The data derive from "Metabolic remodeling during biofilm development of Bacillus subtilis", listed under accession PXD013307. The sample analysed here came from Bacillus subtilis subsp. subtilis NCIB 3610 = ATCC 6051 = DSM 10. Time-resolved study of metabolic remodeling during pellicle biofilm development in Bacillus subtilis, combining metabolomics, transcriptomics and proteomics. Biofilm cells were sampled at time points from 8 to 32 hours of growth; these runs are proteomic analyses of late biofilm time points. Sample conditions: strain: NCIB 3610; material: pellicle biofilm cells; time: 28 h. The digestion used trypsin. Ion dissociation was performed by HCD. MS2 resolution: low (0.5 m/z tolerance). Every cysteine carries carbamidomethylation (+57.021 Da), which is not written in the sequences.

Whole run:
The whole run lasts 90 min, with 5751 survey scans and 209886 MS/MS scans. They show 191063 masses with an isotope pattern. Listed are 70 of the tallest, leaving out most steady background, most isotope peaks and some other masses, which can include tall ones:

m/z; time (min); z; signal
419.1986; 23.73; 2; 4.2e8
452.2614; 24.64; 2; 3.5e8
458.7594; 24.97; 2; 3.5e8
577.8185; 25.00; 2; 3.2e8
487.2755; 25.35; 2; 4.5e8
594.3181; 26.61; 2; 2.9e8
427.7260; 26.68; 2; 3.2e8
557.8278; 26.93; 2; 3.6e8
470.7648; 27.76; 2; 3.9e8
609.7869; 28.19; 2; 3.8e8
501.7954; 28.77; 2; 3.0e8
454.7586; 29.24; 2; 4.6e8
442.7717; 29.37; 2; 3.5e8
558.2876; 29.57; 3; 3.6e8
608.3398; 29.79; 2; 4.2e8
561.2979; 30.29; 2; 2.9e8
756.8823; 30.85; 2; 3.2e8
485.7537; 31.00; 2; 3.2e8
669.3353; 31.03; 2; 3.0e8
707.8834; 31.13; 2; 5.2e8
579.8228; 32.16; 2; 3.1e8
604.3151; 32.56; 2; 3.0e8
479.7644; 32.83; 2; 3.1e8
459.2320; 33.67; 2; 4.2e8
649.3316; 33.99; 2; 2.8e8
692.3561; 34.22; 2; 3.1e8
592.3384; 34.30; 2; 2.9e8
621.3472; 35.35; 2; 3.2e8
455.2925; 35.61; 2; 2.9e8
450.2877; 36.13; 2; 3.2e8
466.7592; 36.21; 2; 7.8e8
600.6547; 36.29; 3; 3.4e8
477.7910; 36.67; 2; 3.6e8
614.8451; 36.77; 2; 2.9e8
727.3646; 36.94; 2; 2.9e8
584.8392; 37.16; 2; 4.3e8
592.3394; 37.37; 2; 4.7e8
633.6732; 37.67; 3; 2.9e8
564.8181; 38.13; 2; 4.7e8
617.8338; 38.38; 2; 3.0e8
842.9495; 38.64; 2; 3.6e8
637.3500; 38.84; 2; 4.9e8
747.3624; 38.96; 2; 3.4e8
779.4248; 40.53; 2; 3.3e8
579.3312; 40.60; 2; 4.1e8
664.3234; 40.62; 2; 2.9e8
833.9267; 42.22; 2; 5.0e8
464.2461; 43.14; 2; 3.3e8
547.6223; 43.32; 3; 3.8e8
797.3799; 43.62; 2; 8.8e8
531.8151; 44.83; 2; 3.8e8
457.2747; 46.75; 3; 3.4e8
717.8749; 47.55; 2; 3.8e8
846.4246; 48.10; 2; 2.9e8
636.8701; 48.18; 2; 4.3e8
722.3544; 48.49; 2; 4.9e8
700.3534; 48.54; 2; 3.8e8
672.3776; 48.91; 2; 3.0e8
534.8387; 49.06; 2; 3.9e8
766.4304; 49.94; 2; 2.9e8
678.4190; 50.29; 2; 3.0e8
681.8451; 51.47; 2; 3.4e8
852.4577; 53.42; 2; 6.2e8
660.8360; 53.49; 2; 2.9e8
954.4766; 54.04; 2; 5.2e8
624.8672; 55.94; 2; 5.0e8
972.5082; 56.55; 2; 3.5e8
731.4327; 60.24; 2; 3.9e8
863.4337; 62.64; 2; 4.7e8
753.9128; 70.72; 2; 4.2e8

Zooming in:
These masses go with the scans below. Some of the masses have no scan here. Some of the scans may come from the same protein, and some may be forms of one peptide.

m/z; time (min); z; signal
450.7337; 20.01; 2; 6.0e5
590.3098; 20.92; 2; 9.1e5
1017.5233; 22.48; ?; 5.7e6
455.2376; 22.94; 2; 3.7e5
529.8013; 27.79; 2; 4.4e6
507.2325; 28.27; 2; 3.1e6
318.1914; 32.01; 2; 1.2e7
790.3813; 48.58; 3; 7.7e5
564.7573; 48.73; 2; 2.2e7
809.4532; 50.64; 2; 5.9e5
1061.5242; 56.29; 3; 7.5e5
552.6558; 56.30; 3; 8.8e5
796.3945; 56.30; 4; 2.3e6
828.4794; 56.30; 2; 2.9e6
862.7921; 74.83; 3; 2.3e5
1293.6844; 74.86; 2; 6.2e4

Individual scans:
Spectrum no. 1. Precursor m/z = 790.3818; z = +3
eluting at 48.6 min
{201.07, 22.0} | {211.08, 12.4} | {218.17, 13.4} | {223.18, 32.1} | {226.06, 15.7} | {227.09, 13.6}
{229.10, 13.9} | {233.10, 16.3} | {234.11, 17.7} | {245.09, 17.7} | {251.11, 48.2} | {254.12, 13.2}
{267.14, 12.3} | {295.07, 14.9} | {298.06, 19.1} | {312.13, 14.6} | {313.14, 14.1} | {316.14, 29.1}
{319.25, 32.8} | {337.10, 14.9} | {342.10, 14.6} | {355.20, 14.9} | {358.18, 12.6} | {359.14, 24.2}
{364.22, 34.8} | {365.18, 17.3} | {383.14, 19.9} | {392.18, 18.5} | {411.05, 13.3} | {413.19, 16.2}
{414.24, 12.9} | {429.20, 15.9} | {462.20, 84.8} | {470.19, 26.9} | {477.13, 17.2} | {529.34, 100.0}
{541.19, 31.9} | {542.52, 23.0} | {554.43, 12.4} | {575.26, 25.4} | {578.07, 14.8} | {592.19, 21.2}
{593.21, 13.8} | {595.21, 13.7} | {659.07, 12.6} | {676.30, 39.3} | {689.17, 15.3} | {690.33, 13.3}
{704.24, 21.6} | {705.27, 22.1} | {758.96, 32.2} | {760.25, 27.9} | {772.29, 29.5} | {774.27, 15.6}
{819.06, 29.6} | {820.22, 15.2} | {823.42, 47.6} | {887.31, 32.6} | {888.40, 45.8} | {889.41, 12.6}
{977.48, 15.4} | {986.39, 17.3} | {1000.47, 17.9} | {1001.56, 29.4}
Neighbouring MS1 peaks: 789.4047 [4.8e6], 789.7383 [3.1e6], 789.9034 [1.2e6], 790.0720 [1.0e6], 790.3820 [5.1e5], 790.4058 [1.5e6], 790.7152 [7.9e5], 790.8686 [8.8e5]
Assignments: 201.07 b(2) | 298.06 b(3)-H2O | 316.14 b(3) | 413.19 y(3) | 429.20 b(4) | 470.19 y(4) | 541.19 y(5) | 575.26 y(10)++ | 676.30 y(12)++ | 704.24 y(6) | 1000.47 b(9)-H2O
Top candidate: EADLILHLIDSSNEDYAGHEK
Certainty: 0.99
Alternative assignments: none in contention
Protein: GTPase HflX (hflX, P94478)

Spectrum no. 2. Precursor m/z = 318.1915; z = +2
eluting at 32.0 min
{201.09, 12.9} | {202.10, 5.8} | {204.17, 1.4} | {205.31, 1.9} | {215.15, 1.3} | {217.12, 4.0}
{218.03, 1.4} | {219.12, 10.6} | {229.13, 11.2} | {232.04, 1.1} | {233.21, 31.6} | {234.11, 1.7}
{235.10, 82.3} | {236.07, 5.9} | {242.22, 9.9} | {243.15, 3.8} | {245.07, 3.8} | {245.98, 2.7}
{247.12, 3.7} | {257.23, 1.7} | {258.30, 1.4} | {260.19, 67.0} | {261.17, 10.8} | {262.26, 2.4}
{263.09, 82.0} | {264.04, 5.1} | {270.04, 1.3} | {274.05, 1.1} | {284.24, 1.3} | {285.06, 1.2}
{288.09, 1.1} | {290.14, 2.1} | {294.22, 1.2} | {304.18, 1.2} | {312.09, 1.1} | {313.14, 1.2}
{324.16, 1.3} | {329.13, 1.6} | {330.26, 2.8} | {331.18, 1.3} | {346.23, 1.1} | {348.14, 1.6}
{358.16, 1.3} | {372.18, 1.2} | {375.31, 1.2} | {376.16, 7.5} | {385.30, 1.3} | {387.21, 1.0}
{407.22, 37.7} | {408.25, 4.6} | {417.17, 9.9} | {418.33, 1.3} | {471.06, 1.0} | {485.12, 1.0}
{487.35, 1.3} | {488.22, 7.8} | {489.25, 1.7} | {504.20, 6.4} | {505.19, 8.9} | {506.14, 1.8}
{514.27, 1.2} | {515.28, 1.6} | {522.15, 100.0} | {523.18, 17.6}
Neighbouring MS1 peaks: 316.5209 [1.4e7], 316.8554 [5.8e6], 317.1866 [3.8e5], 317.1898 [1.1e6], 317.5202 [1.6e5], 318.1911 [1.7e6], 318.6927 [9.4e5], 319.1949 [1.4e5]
Assignments: none
Top candidate: no peptide assigned

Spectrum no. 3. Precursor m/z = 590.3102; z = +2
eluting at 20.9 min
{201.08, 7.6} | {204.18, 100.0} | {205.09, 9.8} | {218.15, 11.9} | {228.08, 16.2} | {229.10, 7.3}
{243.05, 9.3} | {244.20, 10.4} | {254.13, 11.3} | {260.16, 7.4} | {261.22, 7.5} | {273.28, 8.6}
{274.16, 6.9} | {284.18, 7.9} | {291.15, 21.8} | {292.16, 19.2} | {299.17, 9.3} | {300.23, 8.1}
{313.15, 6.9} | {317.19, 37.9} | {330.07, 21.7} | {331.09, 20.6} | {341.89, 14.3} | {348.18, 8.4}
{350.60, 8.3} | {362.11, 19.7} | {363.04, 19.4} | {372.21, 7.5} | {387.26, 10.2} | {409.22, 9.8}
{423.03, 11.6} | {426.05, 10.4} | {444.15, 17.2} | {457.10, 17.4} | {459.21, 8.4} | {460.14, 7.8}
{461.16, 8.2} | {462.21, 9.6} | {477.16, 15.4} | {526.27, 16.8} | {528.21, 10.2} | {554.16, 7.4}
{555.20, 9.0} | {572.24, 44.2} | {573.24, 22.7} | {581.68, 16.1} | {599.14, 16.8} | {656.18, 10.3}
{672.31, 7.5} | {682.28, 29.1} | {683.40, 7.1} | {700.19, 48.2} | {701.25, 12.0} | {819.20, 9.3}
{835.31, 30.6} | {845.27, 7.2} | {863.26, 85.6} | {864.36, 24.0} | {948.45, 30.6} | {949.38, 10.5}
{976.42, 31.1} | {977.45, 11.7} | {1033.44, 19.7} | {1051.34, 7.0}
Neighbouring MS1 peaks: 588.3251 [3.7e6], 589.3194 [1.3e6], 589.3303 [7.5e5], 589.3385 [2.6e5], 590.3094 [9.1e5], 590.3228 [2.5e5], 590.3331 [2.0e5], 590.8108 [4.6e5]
Assignments: 204.18 y(2) | 243.05 a(2) | 254.13 b(2)-NH3 | 291.15 y(5)++ or b(6)-H2O++ | 299.17 y(3)-H2O | 317.19 y(3) | 362.11 y(7)++ | 457.10 b(4) | 462.21 y(4)-H2O | 528.21 b(5) | 599.14 b(6) | 672.31 a(7) | 682.28 b(7)-H2O | 700.19 b(7) | 701.25 b(7) isotope | 845.27 b(8)-H2O | 863.26 b(8) | 864.36 b(8) isotope | 976.42 b(9) | 977.45 b(9) isotope | 1033.44 b(10)
Top candidate: NRADAATYIGK
Certainty: 0.99
Alternative assignments: none in contention
Protein: GTPase HflX (hflX, P94478)

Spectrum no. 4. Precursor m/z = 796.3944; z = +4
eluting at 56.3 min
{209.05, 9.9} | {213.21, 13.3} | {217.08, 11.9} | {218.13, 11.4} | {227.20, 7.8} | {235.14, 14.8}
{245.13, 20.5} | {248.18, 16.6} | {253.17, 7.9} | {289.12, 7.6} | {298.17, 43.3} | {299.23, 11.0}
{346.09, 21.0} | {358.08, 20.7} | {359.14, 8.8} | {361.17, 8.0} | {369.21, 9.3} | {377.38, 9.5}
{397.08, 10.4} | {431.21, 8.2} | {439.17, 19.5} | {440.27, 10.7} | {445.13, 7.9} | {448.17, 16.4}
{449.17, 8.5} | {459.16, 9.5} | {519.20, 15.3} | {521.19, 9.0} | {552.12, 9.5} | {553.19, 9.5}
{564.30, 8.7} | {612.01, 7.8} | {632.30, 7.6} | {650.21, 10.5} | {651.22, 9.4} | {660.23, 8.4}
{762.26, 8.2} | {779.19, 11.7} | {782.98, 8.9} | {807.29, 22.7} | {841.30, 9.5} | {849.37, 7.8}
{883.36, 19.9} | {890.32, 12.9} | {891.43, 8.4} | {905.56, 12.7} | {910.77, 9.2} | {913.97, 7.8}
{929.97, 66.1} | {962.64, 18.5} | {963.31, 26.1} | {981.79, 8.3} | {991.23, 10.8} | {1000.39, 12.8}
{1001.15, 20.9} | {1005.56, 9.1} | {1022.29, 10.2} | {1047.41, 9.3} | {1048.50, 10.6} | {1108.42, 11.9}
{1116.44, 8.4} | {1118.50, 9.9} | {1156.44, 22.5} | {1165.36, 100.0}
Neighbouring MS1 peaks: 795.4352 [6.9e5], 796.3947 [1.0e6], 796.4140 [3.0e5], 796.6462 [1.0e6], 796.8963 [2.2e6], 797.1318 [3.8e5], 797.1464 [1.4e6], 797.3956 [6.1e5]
Assignments: 248.18 y(2) | 298.17 b(3) | 361.17 y(3) | 369.21 a(4) | 448.17 y(4) | 519.20 y(5) | 632.30 y(6) | 890.32 y(8) | 891.43 y(8) isotope | 962.64 y(25)+++ | 1000.39 y(26)+++ | 1047.41 y(18)++ | 1108.42 y(10) | 1116.44 y(19)++
Top candidate: AILVGCQLPHITDEHFENSMEELASLTK
Certainty: 0.99
Alternative assignments: none in contention
Protein: GTPase HflX (hflX, P94478)

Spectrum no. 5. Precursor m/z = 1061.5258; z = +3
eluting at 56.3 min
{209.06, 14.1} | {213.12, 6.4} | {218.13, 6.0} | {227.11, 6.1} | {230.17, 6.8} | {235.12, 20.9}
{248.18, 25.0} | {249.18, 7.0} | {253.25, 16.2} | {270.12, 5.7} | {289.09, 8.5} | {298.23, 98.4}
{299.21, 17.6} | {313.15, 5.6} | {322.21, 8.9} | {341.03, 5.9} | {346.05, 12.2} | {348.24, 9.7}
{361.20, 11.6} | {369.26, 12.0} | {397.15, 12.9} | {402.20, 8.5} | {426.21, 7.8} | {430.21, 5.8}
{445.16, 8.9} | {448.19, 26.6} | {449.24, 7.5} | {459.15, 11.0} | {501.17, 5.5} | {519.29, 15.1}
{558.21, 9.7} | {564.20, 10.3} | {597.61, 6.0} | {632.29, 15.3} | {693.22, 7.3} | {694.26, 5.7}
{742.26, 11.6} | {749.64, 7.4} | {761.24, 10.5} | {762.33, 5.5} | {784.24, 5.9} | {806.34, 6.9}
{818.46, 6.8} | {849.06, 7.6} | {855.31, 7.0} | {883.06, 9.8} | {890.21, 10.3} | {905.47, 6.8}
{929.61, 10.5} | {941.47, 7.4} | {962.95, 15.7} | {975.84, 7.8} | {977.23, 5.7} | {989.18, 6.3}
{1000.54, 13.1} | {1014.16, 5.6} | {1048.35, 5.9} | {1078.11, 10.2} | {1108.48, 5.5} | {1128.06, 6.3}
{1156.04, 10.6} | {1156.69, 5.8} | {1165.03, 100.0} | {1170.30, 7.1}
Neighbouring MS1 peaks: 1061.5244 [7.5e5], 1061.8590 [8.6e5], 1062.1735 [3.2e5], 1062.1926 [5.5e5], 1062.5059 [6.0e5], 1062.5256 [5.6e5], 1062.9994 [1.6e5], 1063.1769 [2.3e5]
Same neutral mass as scan 4, in a different charge state and at about the same time. Shared peaks include scan 4's b(3), y(2), y(3), y(4), y(5), y(6), y(8) and y(10).
Assignments: 230.17 y(2)-H2O | 248.18 y(2) | 270.12 a(3) | 298.23 b(3) | 361.20 y(3) | 369.26 a(4) | 397.15 b(4) | 430.21 y(4)-H2O | 448.19 y(4) | 449.24 y(4) isotope | 501.17 y(5)-H2O | 519.29 y(5) | 632.29 y(6) | 742.26 b(7) | 761.24 y(7) | 762.33 y(7) isotope | 818.46 y(14)++ | 855.31 b(8) | 883.06 y(15)++ | 890.21 y(8) | 929.61 y(24)+++ | 1108.48 y(10) | 1165.03 y(20)++
Top candidate: AILVGCQLPHITDEHFENSMEELASLTK
Certainty: 0.99
Alternative assignments: none in contention
Protein: GTPase HflX (hflX, P94478)

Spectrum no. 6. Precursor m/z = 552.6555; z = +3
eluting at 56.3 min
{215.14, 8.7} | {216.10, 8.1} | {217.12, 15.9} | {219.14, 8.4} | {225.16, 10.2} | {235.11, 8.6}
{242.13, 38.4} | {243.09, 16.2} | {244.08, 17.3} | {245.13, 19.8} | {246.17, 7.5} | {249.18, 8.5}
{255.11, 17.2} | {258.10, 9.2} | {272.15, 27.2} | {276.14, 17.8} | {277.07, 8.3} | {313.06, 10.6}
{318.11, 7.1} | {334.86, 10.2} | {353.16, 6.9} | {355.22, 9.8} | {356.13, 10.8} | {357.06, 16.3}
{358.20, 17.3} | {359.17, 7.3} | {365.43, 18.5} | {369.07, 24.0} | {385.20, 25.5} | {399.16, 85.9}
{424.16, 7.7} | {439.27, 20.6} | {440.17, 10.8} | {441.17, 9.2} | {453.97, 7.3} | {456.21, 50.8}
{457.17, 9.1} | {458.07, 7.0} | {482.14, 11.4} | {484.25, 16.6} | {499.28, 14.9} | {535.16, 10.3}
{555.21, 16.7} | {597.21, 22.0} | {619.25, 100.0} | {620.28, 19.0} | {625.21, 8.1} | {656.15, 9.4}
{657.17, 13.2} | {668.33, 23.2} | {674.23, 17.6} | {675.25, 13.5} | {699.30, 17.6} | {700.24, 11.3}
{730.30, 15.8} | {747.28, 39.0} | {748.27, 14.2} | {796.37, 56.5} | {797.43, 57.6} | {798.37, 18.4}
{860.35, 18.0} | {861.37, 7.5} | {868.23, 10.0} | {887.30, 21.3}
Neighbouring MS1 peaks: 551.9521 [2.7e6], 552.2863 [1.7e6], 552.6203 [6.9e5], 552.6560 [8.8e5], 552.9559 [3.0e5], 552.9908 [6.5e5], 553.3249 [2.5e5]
Assignments: 242.13 b(2) | 255.11 y(2)-NH3 | 272.15 y(2) | 355.22 b(3) | 385.20 y(3) | 399.16 b(7)++ | 456.21 y(4) | 457.17 y(4) isotope | 484.25 b(4) | 597.21 b(5) | 619.25 y(5) | 620.28 y(5) isotope | 668.33 b(6) | 730.30 y(6)-NH3 | 747.28 y(6) | 748.27 y(6) isotope | 796.37 b(7) | 860.35 y(7) | 861.37 y(7) isotope
Top candidate: LQIELAQLQYALPR
Certainty: 0.99
Alternative assignments: none in contention
Protein: GTPase HflX (hflX, P94478)

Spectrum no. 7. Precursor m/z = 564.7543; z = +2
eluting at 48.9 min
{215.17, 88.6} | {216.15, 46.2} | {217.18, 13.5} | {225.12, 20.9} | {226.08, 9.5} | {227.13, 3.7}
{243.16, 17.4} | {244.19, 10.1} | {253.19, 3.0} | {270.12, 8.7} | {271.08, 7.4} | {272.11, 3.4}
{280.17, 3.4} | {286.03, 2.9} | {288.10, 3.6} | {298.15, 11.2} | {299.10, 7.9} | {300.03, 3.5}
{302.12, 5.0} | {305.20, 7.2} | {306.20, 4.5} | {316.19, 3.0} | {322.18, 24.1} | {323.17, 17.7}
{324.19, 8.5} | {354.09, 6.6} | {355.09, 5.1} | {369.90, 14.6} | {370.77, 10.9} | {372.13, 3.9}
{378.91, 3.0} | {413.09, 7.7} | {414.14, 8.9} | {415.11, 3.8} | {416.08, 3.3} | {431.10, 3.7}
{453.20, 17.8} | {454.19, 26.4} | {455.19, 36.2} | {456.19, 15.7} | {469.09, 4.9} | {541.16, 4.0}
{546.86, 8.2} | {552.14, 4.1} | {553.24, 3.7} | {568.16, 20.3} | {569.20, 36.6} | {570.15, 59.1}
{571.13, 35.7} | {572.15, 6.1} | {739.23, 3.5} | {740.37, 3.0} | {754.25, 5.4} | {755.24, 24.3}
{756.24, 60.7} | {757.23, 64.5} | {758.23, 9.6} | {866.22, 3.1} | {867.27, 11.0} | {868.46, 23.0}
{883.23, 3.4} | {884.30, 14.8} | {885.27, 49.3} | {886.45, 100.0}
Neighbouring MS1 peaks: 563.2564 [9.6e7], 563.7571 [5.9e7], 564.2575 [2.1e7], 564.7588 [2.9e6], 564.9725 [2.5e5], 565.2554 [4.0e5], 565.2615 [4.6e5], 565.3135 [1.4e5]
Assignments: none
Top candidate: not identified

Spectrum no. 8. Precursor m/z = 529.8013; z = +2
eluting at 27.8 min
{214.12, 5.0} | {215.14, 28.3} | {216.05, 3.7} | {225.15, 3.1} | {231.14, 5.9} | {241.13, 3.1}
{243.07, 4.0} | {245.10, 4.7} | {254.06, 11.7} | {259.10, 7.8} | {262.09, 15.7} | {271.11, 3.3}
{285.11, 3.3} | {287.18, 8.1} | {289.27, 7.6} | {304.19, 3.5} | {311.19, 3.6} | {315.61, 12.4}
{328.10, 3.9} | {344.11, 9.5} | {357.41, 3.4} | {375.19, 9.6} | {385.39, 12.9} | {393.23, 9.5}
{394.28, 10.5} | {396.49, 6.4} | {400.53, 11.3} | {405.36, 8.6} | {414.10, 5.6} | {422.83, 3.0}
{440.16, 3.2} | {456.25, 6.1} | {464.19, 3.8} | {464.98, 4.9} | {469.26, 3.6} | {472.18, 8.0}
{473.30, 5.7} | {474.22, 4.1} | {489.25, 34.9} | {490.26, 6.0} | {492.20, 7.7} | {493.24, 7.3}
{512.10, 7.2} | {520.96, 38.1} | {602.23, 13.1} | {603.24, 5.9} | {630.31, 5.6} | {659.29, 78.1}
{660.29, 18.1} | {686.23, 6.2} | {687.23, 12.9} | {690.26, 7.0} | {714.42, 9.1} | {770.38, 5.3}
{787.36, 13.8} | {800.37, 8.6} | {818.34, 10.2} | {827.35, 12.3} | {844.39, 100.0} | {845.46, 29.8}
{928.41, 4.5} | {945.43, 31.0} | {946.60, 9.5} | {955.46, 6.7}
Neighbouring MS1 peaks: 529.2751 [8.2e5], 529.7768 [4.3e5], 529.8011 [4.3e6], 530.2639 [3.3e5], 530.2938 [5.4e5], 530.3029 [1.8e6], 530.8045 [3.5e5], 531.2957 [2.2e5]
Assignments: 215.14 b(2) | 245.10 y(2)-NH3 | 254.06 b(3)-H2O | 262.09 y(2) | 375.19 y(3) | 394.28 y(7)++ | 440.16 b(5)-NH3 | 472.18 y(4)-NH3 | 489.25 y(4) | 490.26 y(4) isotope | 520.96 parent-H2O++ | 602.23 y(5) | 603.24 y(5) isotope | 659.29 y(6) | 660.29 y(6) isotope | 770.38 y(7)-NH3 | 787.36 y(7) | 827.35 y(8)-NH3 | 844.39 y(8) | 845.46 y(8) isotope | 928.41 y(9)-NH3 | 945.43 y(9) | 946.60 y(9) isotope
Top candidate: LTGQGINLSR
Certainty: 0.99
Alternative assignments: none in contention
Protein: GTPase HflX (hflX, P94478)

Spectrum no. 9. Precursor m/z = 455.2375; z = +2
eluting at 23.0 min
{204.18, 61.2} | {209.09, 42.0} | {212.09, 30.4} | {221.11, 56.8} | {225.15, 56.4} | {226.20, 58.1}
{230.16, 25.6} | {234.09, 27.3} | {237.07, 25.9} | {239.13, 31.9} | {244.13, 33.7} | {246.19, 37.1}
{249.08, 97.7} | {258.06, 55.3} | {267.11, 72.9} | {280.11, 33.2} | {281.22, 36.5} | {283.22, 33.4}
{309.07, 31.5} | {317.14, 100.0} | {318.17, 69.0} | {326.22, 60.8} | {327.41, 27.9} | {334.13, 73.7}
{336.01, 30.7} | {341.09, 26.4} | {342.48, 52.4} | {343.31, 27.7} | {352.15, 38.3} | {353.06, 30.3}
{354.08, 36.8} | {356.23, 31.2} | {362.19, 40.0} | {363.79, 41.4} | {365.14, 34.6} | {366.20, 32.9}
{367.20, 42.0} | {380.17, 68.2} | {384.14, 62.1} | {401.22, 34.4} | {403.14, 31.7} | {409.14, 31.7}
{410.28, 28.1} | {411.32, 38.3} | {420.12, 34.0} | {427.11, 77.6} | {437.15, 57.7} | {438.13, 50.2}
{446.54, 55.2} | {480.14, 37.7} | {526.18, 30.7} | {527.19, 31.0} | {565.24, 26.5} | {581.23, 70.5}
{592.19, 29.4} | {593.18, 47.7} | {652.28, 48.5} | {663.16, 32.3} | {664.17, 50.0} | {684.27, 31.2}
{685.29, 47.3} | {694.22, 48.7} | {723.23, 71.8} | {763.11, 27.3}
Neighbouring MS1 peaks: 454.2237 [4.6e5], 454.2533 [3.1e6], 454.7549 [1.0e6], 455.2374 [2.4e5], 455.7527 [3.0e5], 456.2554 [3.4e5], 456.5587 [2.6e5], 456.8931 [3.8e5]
Compared with scan 3, this peptide measures about 270.15 Da lighter. Shared peaks include that scan's y(2) and y(3). Shifted by that mass: scan 3's b(5) to 258.06 (b(3) here), b(8) to 593.18 (b(6) here).
Assignments: 204.18 y(2) | 230.16 a(3) | 258.06 b(3) | 317.14 y(3) | 480.14 y(4) | 565.24 a(6) | 581.23 y(5) | 593.18 b(6) | 652.28 y(6) | 723.23 y(7)
Top candidate: ADAATYIGK
Certainty: 0.99
Alternative assignments: none in contention
Protein: GTPase HflX (hflX, P94478)

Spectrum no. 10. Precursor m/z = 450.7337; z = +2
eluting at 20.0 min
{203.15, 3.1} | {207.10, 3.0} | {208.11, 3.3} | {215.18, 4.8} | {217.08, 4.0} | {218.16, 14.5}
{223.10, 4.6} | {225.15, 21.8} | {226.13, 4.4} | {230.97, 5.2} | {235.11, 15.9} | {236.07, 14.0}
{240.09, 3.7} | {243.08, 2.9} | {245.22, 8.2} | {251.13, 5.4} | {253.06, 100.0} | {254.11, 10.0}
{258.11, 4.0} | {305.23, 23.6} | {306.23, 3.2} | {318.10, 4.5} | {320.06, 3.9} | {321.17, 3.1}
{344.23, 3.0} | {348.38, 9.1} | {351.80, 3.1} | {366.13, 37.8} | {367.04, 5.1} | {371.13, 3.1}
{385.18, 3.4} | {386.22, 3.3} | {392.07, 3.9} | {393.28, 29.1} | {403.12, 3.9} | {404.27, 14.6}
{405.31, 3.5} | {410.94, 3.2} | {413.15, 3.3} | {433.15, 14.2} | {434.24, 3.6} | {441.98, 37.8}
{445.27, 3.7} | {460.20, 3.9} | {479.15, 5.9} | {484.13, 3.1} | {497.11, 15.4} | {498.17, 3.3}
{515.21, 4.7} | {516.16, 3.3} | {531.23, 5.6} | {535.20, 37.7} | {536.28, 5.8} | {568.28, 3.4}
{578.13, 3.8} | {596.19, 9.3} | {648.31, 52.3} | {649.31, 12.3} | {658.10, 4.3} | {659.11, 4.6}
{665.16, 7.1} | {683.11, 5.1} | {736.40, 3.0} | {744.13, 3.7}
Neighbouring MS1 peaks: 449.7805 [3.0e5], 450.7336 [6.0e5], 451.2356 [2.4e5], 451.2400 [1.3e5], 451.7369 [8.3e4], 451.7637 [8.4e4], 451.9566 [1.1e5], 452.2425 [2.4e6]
Assignments: 218.16 y(2) | 225.15 a(2) | 235.11 b(2)-H2O | 253.06 b(2) | 305.23 y(3) | 366.13 b(3) | 367.04 b(3) isotope | 393.28 y(7)++ | 404.27 y(4) | 405.31 y(4) isotope | 441.98 parent-H2O++ | 479.15 b(4)-H2O | 497.11 b(4) | 498.17 b(4) isotope | 535.20 y(5) | 536.28 y(5) isotope | 596.19 b(5) | 648.31 y(6) | 649.31 y(6) isotope
Top candidate: DHIMVSAK
Certainty: 0.99
Alternative assignments: none in contention
Protein: GTPase HflX (hflX, P94478)

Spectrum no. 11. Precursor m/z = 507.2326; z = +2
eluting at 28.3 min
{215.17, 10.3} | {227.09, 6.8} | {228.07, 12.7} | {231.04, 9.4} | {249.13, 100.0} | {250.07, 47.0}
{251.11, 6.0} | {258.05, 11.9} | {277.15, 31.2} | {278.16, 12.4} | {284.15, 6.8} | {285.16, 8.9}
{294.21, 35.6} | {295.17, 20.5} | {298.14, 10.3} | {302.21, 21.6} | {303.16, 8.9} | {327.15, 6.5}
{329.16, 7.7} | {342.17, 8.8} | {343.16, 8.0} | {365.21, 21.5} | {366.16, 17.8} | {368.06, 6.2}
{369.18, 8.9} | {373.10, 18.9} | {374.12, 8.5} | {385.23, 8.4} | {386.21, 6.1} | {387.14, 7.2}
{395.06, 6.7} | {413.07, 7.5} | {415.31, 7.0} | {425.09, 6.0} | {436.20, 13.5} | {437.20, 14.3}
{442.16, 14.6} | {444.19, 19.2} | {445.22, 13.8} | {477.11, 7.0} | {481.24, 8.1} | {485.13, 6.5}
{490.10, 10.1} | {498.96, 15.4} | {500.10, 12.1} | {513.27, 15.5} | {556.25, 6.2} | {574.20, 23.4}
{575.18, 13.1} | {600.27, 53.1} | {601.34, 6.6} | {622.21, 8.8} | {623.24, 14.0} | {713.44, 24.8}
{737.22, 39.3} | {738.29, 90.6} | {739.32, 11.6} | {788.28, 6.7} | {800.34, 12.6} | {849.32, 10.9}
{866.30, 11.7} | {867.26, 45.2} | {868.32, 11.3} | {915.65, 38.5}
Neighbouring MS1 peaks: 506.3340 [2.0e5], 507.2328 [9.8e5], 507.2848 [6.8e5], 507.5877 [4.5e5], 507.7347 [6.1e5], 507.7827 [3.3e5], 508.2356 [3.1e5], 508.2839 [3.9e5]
Assignments: 249.13 a(2) | 277.15 b(2) | 294.21 y(2) | 365.21 y(3) | 369.18 y(7)++ | 436.20 y(4) | 622.21 y(6) | 737.22 y(7) | 849.32 b(8)-H2O or y(8)-NH3 | 866.30 y(8) | 867.26 b(8) | 868.32 b(8) isotope
Top candidate: FEDDAAAFK
Certainty: 0.99
Alternative assignments: none in contention
Protein: GTPase HflX (hflX, P94478)

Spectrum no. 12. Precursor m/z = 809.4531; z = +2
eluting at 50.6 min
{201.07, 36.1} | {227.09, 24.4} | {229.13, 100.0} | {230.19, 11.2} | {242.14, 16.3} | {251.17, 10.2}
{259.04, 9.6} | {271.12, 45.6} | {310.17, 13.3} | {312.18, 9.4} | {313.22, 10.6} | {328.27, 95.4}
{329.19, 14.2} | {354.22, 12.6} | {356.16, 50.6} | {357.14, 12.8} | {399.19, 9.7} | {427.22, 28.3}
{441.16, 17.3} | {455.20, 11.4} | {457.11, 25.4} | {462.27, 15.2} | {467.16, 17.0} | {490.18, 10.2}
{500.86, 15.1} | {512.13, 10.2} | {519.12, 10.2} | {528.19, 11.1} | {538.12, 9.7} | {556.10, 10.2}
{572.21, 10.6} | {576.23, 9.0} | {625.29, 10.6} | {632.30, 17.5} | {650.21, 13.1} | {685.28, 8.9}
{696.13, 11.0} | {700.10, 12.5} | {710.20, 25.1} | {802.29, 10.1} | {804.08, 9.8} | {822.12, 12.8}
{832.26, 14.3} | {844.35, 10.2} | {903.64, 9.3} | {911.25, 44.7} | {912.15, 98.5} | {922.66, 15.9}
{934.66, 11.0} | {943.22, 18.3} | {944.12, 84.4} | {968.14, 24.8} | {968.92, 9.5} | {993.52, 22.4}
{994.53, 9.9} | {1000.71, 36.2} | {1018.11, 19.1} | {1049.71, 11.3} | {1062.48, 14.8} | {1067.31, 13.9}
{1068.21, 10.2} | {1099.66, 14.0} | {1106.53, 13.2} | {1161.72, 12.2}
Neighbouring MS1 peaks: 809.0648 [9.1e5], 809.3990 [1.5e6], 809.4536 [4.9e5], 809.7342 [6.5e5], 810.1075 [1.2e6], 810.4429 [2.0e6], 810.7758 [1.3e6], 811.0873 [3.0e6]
Assignments: 271.12 b(3) | 356.16 a(4) | 490.18 y(5) | 512.13 b(5) | 625.29 b(6) | 710.20 y(7) | 922.66 y(9) | 993.52 y(10) | 994.53 y(10) isotope | 1106.53 y(11)
Top candidate: NGVLQIALVGYTNAGK
Certainty: 0.90
Alternative assignments: none in contention
Protein: GTPase HflX (hflX, P94478)

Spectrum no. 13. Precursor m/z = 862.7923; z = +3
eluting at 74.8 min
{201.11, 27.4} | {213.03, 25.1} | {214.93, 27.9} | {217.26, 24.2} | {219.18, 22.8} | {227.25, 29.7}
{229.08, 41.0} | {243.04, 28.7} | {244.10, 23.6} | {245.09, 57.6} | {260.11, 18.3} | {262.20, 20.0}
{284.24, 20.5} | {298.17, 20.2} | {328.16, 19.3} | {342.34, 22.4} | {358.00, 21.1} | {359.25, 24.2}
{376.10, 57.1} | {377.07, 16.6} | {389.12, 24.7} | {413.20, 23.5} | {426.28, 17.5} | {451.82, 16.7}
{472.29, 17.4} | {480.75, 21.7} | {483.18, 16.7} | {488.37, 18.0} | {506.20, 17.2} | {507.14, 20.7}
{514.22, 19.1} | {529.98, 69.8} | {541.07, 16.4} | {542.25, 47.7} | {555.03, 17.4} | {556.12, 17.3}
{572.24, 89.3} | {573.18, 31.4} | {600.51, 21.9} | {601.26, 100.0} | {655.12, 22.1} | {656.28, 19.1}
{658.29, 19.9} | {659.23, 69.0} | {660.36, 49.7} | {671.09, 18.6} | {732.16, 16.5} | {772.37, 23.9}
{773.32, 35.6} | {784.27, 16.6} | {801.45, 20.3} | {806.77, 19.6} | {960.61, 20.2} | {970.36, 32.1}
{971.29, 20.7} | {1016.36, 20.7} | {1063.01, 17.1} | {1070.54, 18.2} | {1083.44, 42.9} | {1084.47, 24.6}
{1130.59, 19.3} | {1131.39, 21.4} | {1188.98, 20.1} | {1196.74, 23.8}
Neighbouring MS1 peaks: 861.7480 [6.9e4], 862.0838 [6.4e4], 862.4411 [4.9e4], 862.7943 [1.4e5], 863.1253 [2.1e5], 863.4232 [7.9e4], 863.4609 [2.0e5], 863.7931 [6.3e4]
Assignments: 243.04 y(2)-NH3 | 260.11 y(2) | 284.24 b(3) | 413.20 b(4) | 514.22 a(5) | 542.25 b(5) | 572.24 y(5) | 573.18 y(5) isotope | 659.23 y(6) | 772.37 y(7) | 784.27 b(7) | 970.36 b(9) | 971.29 b(9) isotope | 1016.36 y(9) | 1083.44 b(10) | 1084.47 b(10) isotope | 1130.59 y(10)
Top candidate: ALVEELEADLLIFNDELSPSQLK
Certainty: 0.99
Alternative assignments: none in contention
Protein: GTPase HflX (hflX, P94478)

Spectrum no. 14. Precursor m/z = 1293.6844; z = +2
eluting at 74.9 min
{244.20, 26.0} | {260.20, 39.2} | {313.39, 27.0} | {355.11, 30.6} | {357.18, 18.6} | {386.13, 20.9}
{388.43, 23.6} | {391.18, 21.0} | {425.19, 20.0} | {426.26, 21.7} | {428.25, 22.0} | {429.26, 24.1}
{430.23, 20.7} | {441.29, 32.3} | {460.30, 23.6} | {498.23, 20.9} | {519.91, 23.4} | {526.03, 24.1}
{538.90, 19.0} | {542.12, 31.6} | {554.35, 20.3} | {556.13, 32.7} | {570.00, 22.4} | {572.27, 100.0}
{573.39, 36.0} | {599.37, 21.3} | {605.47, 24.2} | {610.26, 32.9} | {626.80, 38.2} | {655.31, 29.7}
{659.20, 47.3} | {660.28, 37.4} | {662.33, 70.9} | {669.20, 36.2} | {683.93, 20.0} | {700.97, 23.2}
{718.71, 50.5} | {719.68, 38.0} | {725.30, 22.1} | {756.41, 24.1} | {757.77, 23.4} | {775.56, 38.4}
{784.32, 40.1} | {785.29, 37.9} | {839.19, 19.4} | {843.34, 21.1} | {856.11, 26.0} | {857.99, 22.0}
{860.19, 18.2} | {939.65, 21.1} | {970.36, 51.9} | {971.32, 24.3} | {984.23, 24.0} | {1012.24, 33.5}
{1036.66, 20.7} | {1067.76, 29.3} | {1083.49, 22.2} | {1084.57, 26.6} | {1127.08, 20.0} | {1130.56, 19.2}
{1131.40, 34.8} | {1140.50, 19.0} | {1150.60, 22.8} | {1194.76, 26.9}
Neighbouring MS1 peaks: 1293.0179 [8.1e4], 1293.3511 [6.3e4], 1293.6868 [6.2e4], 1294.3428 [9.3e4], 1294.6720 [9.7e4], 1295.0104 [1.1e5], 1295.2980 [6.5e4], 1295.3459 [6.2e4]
The same neutral mass as scan 13, in a different charge state and at about the same time. Recurring here: scan 13's b(5), b(7), b(9), b(10), y(2), y(5), y(6) and y(10).
Assignments: 260.20 y(2) | 542.12 b(5) | 572.27 y(5) | 573.39 y(5) isotope | 655.31 b(6) | 659.20 y(6) | 756.41 a(7) | 784.32 b(7) | 970.36 b(9) | 971.32 b(9) isotope | 1083.49 b(10) | 1130.56 y(10)
Top candidate: ALVEELEADLLIFNDELSPSQLK
Certainty: 0.90
Alternative assignments: none in contention
Protein: GTPase HflX (hflX, P94478)

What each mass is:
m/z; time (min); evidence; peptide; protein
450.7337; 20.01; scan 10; DHIMVSAK; hflX
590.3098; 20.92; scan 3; NRADAATYIGK; hflX
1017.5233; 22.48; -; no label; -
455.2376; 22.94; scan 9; ADAATYIGK; hflX
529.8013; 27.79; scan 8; LTGQGINLSR; hflX
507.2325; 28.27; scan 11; FEDDAAAFK; hflX
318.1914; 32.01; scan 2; no label; -
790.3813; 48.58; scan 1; EADLILHLIDSSNEDYAGHEK; hflX
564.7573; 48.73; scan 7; no label; -
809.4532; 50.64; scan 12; NGVLQIALVGYTNAGK; hflX
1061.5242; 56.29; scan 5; AILVGCQLPHITDEHFENSMEELASLTK; hflX
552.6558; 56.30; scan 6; LQIELAQLQYALPR; hflX
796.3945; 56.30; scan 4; AILVGCQLPHITDEHFENSMEELASLTK; hflX
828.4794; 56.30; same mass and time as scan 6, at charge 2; LQIELAQLQYALPR; hflX
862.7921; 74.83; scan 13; ALVEELEADLLIFNDELSPSQLK; hflX
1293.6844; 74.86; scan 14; ALVEELEADLLIFNDELSPSQLK; hflX

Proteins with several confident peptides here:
- Scans 1, 3, 4, 5, 6, 8, 9, 10, 11, 12, 13 and 14: 10 peptides of GTPase HflX (hflX, P94478). These scans cover residues 11-38, 53-63, 71-93, 125-148, 198-213, 279-299 and 336-352 of its 420 residues.